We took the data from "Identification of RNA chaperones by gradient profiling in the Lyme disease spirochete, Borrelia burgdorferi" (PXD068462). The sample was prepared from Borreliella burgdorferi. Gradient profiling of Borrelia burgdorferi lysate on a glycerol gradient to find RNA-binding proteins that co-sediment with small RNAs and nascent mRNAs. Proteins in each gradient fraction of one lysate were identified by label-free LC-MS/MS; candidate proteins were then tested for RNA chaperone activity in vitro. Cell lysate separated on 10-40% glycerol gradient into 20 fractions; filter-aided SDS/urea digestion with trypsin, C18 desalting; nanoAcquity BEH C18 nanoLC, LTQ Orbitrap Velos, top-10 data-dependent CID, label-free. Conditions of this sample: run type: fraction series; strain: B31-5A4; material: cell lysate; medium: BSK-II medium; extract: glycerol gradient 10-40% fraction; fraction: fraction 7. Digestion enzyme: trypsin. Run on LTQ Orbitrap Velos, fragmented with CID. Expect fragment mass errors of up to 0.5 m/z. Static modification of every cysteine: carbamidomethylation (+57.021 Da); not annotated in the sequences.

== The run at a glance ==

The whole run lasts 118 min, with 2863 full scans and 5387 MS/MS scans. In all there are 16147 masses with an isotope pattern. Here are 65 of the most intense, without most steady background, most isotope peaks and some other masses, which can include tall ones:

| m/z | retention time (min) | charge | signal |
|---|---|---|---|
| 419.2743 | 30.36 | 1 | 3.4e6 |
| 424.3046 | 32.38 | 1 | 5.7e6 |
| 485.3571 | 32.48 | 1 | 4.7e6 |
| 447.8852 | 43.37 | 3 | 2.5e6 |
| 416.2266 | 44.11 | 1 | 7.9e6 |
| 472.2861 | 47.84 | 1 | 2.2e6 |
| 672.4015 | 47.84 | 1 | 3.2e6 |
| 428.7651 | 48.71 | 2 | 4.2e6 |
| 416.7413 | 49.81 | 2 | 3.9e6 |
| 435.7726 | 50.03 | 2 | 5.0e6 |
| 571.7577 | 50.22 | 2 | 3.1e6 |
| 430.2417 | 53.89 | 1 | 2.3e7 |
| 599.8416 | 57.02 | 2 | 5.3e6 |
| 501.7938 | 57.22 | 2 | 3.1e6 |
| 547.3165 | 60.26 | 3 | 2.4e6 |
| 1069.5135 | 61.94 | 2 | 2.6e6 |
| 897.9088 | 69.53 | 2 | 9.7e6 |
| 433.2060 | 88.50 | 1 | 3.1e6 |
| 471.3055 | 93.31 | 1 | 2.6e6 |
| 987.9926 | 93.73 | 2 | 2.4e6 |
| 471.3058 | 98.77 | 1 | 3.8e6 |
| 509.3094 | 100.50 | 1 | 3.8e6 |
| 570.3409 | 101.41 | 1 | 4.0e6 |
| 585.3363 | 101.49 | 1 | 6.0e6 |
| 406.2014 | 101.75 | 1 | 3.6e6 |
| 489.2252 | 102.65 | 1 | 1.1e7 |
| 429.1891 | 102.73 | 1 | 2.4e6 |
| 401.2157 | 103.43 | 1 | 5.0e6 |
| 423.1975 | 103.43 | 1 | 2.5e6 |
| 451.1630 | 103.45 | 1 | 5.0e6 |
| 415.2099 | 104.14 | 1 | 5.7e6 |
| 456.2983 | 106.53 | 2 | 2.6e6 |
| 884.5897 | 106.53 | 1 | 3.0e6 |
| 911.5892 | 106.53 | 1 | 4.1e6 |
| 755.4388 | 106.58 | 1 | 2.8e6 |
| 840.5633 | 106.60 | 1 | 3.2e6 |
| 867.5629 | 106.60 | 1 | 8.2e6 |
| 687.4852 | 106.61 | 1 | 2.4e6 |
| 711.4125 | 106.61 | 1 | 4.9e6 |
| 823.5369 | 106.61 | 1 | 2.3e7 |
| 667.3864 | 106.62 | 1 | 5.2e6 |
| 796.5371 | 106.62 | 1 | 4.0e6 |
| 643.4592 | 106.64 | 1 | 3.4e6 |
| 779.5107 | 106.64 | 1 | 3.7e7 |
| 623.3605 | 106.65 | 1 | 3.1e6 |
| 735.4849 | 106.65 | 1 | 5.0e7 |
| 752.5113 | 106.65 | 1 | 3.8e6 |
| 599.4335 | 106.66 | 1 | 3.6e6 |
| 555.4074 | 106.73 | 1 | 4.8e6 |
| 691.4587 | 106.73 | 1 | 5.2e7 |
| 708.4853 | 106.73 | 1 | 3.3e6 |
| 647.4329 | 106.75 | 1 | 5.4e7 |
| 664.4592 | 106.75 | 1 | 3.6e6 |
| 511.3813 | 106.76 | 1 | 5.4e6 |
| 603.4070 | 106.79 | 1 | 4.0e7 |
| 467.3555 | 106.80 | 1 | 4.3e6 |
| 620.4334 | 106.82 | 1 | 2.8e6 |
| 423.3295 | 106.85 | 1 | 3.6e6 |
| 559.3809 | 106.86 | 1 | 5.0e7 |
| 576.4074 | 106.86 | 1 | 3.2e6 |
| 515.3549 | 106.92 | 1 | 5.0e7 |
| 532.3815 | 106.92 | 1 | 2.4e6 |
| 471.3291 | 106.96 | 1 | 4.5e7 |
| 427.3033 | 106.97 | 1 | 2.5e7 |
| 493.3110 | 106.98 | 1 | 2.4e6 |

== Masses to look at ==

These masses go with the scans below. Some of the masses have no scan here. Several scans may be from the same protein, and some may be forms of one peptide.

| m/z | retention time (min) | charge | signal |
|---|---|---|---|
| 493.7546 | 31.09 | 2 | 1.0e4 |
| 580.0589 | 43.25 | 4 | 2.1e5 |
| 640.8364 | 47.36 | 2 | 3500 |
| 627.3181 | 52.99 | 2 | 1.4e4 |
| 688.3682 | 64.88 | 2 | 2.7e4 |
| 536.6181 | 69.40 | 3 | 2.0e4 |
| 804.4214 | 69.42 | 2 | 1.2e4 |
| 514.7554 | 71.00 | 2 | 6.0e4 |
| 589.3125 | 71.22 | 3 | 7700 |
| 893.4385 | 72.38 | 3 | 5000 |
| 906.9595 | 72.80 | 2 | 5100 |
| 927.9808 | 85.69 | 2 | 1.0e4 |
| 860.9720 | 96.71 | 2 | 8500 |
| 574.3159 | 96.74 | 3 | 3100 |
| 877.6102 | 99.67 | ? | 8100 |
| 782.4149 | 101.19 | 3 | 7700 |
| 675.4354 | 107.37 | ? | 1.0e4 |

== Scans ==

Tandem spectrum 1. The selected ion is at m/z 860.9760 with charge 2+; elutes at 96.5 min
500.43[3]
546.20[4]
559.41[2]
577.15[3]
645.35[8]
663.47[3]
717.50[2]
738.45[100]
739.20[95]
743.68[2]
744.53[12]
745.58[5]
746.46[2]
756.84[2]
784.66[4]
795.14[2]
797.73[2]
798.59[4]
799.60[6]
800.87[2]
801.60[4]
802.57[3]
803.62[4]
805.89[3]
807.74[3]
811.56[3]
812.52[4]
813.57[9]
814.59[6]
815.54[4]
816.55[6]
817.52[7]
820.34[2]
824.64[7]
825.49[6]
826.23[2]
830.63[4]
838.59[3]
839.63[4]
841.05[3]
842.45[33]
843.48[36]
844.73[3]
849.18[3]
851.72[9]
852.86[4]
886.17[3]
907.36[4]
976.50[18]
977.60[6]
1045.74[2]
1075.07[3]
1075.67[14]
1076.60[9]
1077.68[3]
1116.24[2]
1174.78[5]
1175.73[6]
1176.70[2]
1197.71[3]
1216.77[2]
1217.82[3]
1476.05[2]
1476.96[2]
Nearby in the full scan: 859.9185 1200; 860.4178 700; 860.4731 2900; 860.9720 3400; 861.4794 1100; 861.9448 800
Ions assigned: b5 = 546.20, b6 = 645.35, y13 2+ = 738.45, b7 = 744.53, b7 iso1 = 745.58, y7 = 813.57, y7 iso1 = 814.59, parent-H2O 2+ = 851.72, y8 = 976.50, y8 iso1 = 977.60, y9 = 1075.67, y9 iso1 = 1076.60, y10 = 1174.78, b11 = 1216.77
Best match: MLPGFVVYPLVEDIK via the M+1 peak - very strong

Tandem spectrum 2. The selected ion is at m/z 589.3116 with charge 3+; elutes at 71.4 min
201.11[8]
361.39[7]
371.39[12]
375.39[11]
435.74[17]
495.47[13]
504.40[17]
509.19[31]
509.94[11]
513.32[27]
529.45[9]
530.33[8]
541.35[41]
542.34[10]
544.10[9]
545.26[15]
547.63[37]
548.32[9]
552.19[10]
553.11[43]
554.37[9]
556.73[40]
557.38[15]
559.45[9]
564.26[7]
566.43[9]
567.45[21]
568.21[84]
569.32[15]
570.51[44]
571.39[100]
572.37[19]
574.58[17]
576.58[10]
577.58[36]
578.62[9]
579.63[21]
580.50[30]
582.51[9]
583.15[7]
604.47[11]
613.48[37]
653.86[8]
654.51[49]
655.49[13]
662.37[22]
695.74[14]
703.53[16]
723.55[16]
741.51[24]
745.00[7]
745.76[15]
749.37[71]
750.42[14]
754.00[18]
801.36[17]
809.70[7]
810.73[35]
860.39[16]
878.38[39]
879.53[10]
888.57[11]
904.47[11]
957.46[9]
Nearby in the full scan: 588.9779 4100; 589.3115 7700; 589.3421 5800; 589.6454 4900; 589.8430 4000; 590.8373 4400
Ions assigned: y3 = 361.39, b7 2+ = 371.39, y7 2+ = 375.39, b9 2+ = 509.19, y9 2+ = 513.32, b5 = 541.35, b5 iso1 = 542.34, b10 2+ = 553.11, y10 2+ = 556.73, y11 2+ = 613.48, b6 = 654.51, b6 iso1 = 655.49, y6 = 662.37, b13 2+ = 703.53, b7 = 741.51, b14-H2O 2+ = 745.00, y7 = 749.37, y7 iso1 = 750.42, b14 2+ = 754.00, b15 2+ = 810.73, y8 = 878.38, y8 iso1 = 879.53, b8 = 888.57
Best match: KDIALISFESDDATIK - very strong

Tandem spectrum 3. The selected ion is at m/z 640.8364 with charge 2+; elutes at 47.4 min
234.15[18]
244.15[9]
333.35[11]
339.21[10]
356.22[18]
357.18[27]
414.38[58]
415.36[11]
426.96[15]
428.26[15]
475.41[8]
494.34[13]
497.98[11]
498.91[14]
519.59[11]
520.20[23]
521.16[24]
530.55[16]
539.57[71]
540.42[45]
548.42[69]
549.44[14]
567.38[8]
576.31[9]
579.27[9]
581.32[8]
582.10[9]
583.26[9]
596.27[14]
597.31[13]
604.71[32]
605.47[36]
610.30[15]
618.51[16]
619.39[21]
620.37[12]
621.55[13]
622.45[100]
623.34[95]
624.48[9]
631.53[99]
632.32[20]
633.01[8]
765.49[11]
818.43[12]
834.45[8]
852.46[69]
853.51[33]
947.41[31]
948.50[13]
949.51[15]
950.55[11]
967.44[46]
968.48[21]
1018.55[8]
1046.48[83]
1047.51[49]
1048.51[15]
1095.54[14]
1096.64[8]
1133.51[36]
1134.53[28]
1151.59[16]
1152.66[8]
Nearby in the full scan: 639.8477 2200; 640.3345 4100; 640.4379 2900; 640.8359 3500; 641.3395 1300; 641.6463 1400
Ions assigned: y2 = 234.15, y7 2+ = 426.96, b4 = 428.26, y8-H2O 2+ = 475.41, y9 2+ = 548.42, b10 2+ = 567.38, y10 2+ = 604.71, parent-H2O 2+ = 631.53, y6 = 765.49, b7 = 818.43, y7-H2O = 834.45, y7 = 852.46, y7 iso1 = 853.51, b8 = 947.41, b8 iso1 = 948.50, y8 = 967.44, y8 iso1 = 968.48, b9 = 1046.48, b9 iso1 = 1047.51, y9 = 1095.54, y9 iso1 = 1096.64, b10 = 1133.51, b10 iso1 = 1134.53
Best match: ALQDSFREVSK via the M+1 peak - very strong

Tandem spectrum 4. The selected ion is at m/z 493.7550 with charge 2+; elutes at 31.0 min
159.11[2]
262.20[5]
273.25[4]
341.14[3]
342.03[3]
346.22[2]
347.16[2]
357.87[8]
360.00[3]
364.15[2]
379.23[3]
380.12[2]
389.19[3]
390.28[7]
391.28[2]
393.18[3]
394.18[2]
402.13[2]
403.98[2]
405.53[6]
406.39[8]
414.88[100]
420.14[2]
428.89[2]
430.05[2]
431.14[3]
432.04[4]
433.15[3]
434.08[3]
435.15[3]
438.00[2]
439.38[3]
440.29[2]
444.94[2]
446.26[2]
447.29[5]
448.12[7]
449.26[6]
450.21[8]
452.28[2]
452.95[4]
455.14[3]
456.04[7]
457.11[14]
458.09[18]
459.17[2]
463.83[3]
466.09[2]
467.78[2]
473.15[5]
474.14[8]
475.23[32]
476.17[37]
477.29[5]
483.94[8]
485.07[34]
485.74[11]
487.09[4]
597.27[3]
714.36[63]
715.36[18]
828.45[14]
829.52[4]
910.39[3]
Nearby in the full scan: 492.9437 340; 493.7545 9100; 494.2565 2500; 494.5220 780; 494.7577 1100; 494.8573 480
Ions assigned: b2 = 159.11, y2 = 262.20, b3 = 273.25, y6 2+ = 357.87, y3 = 390.28, y3 iso1 = 391.28, y7 2+ = 414.88, y8 2+ = 450.21, parent-H2O 2+ = 485.07, parent-NH3 2+ = 485.74, b6 = 597.27, y6 = 714.36, y6 iso1 = 715.36, y7 = 828.45, y7 iso1 = 829.52
Best match: SANPNLQSR - very strong

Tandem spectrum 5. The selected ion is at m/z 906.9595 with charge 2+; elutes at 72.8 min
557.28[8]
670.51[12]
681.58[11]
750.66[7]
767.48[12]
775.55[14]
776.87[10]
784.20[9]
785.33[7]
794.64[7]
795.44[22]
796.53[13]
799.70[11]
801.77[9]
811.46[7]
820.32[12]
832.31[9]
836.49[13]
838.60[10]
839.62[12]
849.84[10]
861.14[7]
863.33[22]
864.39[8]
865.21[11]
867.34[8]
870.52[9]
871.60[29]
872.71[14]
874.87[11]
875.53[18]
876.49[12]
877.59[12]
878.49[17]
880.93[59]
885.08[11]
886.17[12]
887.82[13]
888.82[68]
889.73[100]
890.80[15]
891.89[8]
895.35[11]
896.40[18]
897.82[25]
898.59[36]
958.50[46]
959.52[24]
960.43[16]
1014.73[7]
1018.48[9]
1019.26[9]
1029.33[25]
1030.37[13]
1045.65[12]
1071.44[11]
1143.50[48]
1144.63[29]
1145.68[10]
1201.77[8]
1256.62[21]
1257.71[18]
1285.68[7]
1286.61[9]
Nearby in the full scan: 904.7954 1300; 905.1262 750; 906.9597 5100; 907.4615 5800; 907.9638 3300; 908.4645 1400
Ions assigned: b5 = 557.28, b6 = 670.51, b7-NH3 = 767.48, y8 = 795.44, y8 iso1 = 796.53, y9 = 958.50, y9 iso1 = 959.52, b9 = 1018.48, y11 = 1143.50, y11 iso1 = 1144.63, y12 = 1256.62, y12 iso1 = 1257.71
Best match: LSNELLNAYNSTGAAFK - strong

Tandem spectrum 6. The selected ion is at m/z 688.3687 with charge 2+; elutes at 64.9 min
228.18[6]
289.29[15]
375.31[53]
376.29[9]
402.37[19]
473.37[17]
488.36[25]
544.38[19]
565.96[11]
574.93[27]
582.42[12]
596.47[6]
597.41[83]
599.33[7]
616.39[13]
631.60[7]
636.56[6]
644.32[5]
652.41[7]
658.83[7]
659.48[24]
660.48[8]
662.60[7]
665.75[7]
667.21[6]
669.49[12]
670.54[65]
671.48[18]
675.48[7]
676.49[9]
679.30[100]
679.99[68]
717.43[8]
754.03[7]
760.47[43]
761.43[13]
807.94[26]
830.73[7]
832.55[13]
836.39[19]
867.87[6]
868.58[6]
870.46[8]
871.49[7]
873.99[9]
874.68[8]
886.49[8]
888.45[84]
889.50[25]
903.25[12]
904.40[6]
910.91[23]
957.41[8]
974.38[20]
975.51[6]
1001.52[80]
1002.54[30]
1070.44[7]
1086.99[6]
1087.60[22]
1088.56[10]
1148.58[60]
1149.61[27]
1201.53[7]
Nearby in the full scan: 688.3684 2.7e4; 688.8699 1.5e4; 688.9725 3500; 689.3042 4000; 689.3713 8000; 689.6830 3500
Ions assigned: b2 = 228.18, y2 = 289.29, b3 = 375.31, b3 iso1 = 376.29, y3 = 402.37, y4 = 473.37, b4 = 488.36, y5 = 544.38, y10-H2O 2+ = 565.96, y10 2+ = 574.93, b5-NH3 = 599.33, b5 = 616.39, y11 2+ = 631.60, y6 = 659.48, y6 iso1 = 660.48, parent-H2O 2+ = 679.30, b6 = 717.43, y7 = 760.47, y7 iso1 = 761.43, b7 = 832.55, y8-H2O = 870.46, b8-NH3 = 886.49, y8 = 888.45, y8 iso1 = 889.50, b9-NH3 = 957.41, b9 = 974.38, b9 iso1 = 975.51, y9 = 1001.52, y9 iso1 = 1002.54, b10 = 1087.60, b10 iso1 = 1088.56, y10 = 1148.58, y10 iso1 = 1149.61, b11 = 1201.53
Best match: NLFIQTDAAINR - very strong

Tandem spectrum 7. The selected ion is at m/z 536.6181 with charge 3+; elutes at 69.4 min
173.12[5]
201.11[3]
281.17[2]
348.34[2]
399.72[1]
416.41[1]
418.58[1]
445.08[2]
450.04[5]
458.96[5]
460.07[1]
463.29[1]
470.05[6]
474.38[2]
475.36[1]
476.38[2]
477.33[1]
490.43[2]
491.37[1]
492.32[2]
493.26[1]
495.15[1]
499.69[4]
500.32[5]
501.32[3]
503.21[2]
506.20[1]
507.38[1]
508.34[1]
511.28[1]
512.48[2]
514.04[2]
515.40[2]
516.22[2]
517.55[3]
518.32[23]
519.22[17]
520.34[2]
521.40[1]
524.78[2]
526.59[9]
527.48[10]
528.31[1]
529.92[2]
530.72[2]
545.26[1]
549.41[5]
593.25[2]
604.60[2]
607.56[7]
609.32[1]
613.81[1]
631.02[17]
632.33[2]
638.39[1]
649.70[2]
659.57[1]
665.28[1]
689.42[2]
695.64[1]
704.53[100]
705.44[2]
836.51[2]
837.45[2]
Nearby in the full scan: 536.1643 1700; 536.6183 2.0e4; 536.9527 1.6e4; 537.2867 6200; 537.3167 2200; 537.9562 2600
Ions assigned: a2 = 173.12, b2 = 201.11, y9 2+ = 499.69, y10 2+ = 549.41, y11 2+ = 631.02, y12 2+ = 704.53
Best match: SLFYVVTNSHVVDK - very strong

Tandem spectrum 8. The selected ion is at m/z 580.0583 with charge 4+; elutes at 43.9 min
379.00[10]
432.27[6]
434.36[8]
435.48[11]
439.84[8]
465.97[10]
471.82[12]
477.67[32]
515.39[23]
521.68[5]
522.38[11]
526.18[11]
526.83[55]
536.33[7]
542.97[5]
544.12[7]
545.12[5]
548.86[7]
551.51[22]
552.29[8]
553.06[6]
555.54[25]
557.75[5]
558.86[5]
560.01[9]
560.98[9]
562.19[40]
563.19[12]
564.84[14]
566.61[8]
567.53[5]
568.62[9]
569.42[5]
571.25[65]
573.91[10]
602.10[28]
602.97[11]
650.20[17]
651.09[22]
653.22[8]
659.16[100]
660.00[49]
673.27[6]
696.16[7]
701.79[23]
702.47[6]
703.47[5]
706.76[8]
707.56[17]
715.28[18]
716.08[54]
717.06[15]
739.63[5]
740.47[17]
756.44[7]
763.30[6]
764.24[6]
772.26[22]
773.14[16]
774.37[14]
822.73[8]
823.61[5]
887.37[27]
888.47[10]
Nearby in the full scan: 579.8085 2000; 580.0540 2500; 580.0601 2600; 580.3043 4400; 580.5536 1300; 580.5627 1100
Ions assigned: nothing assigned
Best match: unidentified

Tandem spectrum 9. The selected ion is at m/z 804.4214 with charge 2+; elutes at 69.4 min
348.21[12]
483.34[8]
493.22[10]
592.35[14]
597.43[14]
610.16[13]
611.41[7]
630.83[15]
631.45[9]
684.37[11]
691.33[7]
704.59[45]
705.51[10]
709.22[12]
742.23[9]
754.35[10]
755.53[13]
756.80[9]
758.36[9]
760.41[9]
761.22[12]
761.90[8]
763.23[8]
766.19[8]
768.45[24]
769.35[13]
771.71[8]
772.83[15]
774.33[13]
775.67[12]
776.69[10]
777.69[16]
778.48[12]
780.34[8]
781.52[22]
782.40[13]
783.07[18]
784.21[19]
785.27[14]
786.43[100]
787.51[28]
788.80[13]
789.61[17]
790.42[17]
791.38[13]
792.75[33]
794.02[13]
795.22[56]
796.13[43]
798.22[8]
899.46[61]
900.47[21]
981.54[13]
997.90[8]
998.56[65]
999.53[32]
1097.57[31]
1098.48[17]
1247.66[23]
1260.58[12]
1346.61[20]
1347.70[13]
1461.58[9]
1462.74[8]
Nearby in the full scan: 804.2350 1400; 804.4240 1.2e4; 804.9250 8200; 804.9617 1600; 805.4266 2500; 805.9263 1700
Ions assigned: b3 = 348.21, a4 = 483.34, b4-H2O = 493.22, b5-H2O = 592.35, y5 = 597.43, y11 2+ = 630.83, y6 = 684.37, b6-H2O = 691.33, y12 2+ = 704.59, parent-H2O 2+ = 795.22, y8 = 899.46, y8 iso1 = 900.47, y9-NH3 = 981.54, y9 = 998.56, y9 iso1 = 999.53, y10 = 1097.57, y10 iso1 = 1098.48, b11 = 1247.66, y11 = 1260.58, b12 = 1346.61, b12 iso1 = 1347.70
Best match: SLFYVVTNSHVVDK - very strong

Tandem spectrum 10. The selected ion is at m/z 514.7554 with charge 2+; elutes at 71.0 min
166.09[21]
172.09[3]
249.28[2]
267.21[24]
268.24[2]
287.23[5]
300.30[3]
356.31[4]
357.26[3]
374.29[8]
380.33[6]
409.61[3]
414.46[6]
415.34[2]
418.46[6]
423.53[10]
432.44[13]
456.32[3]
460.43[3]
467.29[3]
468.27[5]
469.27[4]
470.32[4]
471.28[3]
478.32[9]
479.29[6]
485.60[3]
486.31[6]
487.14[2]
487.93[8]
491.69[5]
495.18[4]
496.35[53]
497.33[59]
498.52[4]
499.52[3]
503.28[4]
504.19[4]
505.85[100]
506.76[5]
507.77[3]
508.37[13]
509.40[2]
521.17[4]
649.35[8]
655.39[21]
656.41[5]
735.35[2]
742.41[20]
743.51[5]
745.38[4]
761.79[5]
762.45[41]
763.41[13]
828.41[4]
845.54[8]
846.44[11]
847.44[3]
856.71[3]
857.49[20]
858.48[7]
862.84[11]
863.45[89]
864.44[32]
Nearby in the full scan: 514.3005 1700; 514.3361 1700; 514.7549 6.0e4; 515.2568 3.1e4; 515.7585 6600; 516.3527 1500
Ions assigned: y1 = 166.09, b2 = 172.09, y2 = 267.21, b3 = 287.23, b4 = 374.29, y3 = 380.33, b8 2+ = 432.44, b5-H2O = 503.28, parent-H2O 2+ = 505.85, y4 = 508.37, y4 iso1 = 509.40, b5 = 521.17, b6 = 649.35, y5 = 655.39, y5 iso1 = 656.41, y6 = 742.41, y6 iso1 = 743.51, b7-NH3 = 745.38, b7 = 762.45, b7 iso1 = 763.41, b8-H2O = 845.54, b8-NH3 = 846.44, b8-NH3 iso1 = 847.44, y7 = 857.49, y7 iso1 = 858.48, b8 = 863.45, b8 iso1 = 864.44
Best match: GNDSFKITF - very strong

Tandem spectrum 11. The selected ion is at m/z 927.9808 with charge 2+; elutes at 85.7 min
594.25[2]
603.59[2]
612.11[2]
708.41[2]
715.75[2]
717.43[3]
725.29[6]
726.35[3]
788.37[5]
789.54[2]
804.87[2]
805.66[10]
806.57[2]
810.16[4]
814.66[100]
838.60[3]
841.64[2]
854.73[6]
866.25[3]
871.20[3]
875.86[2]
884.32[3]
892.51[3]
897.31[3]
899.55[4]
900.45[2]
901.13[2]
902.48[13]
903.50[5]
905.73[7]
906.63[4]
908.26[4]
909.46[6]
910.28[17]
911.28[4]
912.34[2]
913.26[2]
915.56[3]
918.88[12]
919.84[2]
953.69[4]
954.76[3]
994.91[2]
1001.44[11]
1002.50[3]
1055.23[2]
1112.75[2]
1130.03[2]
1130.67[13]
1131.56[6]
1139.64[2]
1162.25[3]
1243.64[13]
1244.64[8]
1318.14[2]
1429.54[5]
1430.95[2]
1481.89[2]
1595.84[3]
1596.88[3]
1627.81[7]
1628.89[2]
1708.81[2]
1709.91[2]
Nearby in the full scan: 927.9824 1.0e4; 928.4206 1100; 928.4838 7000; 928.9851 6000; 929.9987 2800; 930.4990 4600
Ions assigned: b5-H2O = 594.25, b6-NH3 = 708.41, y6 = 717.43, b6 = 725.29, b6 iso1 = 726.35, y7 = 788.37, y7 iso1 = 789.54, y14-H2O 2+ = 805.66, y14 2+ = 814.66, y8-H2O = 884.32, y8 = 902.48, y8 iso1 = 903.50, parent-H2O 2+ = 918.88, b8 = 953.69, b8 iso1 = 954.76, y9 = 1001.44, y9 iso1 = 1002.50, y10 = 1130.67, y10 iso1 = 1131.56, y11 = 1243.64, y11 iso1 = 1244.64, b13 = 1481.89, b14 = 1595.84, b14 iso1 = 1596.88, y14 = 1627.81, y14 iso1 = 1628.89, b15 = 1708.81, b15 iso1 = 1709.91
Best match: NLPTWIEVNADDLNIK - very strong

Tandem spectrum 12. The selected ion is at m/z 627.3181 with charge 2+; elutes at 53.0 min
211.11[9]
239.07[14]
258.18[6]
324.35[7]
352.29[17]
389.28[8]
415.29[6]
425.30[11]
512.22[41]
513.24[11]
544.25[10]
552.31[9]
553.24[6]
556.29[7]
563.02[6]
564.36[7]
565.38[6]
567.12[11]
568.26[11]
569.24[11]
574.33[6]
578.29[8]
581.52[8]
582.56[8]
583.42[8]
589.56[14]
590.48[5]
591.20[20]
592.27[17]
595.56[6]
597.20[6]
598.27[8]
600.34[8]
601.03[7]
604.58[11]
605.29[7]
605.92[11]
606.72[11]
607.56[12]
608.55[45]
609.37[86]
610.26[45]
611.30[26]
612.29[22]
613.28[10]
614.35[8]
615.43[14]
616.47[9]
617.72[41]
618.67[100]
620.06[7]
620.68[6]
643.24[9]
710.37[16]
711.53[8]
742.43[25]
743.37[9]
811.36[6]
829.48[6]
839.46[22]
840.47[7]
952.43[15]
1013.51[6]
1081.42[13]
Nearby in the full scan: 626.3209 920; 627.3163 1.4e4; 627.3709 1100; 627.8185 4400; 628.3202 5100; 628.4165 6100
Ions assigned: b4 = 415.29, y3 = 425.30, y4 = 512.22, y4 iso1 = 513.24, b5 = 544.25, y5 = 611.30, parent-H2O 2+ = 618.67, b6 = 643.24, y6 = 710.37, y6 iso1 = 711.53, b7 = 742.43, b7 iso1 = 743.37, b8-H2O = 811.36, b8 = 829.48, y7 = 839.46, y7 iso1 = 840.47, y8 = 952.43, y9 = 1081.42
Best match: ATELEVVSYDK - very strong

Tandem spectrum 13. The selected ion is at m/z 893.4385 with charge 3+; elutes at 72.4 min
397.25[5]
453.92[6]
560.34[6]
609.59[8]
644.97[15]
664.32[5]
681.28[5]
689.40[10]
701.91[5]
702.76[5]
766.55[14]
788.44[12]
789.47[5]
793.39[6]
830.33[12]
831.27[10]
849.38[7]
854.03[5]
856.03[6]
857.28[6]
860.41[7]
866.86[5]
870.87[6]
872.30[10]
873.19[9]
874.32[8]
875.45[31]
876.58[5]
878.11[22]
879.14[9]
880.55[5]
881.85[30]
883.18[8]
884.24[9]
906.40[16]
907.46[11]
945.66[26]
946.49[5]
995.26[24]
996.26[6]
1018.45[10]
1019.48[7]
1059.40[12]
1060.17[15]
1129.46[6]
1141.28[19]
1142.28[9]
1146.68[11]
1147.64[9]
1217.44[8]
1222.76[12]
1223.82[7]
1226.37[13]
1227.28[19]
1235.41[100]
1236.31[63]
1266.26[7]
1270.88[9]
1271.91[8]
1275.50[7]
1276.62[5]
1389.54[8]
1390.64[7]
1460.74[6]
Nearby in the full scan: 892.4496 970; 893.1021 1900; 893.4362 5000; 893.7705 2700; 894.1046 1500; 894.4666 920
Ions assigned: b8 2+ = 453.92, y4 = 560.34, b11 2+ = 609.59, b12 2+ = 644.97, b6 = 664.32, y5 = 689.40, b13 2+ = 701.91, b14 2+ = 766.55, y6 = 788.44, y6 iso1 = 789.47, b7 = 793.39, b15 2+ = 830.33, b8 = 906.40, b8 iso1 = 907.46, b17 2+ = 945.66, b18 2+ = 995.26, y8 = 1018.45, y8 iso1 = 1019.48, b19 2+ = 1059.40, b20 2+ = 1141.28, y9 = 1146.68, y9 iso1 = 1147.64, b11 = 1217.44, b21 2+ = 1222.76, y21-H2O 2+ = 1226.37, y21 2+ = 1235.41, b22 2+ = 1266.26, y22 2+ = 1270.88, y10 = 1275.50, y10 iso1 = 1276.62, y11 = 1389.54, y11 iso1 = 1390.64, y12 = 1460.74
Best match: HAPSRDEIPTLANEQMVVEYYSK via the M+1 peak - very strong

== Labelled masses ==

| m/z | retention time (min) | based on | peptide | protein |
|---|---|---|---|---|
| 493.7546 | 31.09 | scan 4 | SANPNLQSR | Periplasmic serine protease DO (O51131) |
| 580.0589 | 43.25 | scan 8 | unknown | - |
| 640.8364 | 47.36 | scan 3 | ALQDSFREVSK via the M+1 peak | Periplasmic serine protease DO (O51131) |
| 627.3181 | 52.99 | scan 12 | ATELEVVSYDK | Periplasmic serine protease DO (O51131) |
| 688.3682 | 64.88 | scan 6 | NLFIQTDAAINR | Periplasmic serine protease DO (O51131) |
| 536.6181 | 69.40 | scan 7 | SLFYVVTNSHVVDK | Periplasmic serine protease DO (O51131) |
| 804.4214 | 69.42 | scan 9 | SLFYVVTNSHVVDK | Periplasmic serine protease DO (O51131) |
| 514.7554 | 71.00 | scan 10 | GNDSFKITF | Periplasmic serine protease DO (O51131) |
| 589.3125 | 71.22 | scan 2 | KDIALISFESDDATIK | Periplasmic serine protease DO (O51131) |
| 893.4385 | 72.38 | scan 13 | HAPSRDEIPTLANEQMVVEYYSK via the M+1 peak | rpsD |
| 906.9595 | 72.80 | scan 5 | LSNELLNAYNSTGAAFK | rpsG |
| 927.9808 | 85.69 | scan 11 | NLPTWIEVNADDLNIK | rpsD |
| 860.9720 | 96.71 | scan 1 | MLPGFVVYPLVEDIK via the M+1 peak | Periplasmic serine protease DO (O51131) |
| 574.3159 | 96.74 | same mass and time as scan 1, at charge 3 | MLPGFVVYPLVEDIK via the M+1 peak | Periplasmic serine protease DO (O51131) |
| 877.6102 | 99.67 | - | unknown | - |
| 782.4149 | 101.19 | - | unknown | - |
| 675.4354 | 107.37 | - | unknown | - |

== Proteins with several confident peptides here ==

- Scans 1, 2, 3, 4, 6, 7, 9, 10 and 12: 8 peptides of Periplasmic serine protease DO (BB_0104, O51131). These scans cover residues 46-56, 110-134, 148-163, 203-223, 389-403 and 466-474 of its 474 residues.
- Scans 11 and 13: 2 peptides of Small ribosomal subunit protein uS4 (rpsD, O51560). These scans cover residues 166-181 and 184-206 of its 208 residues.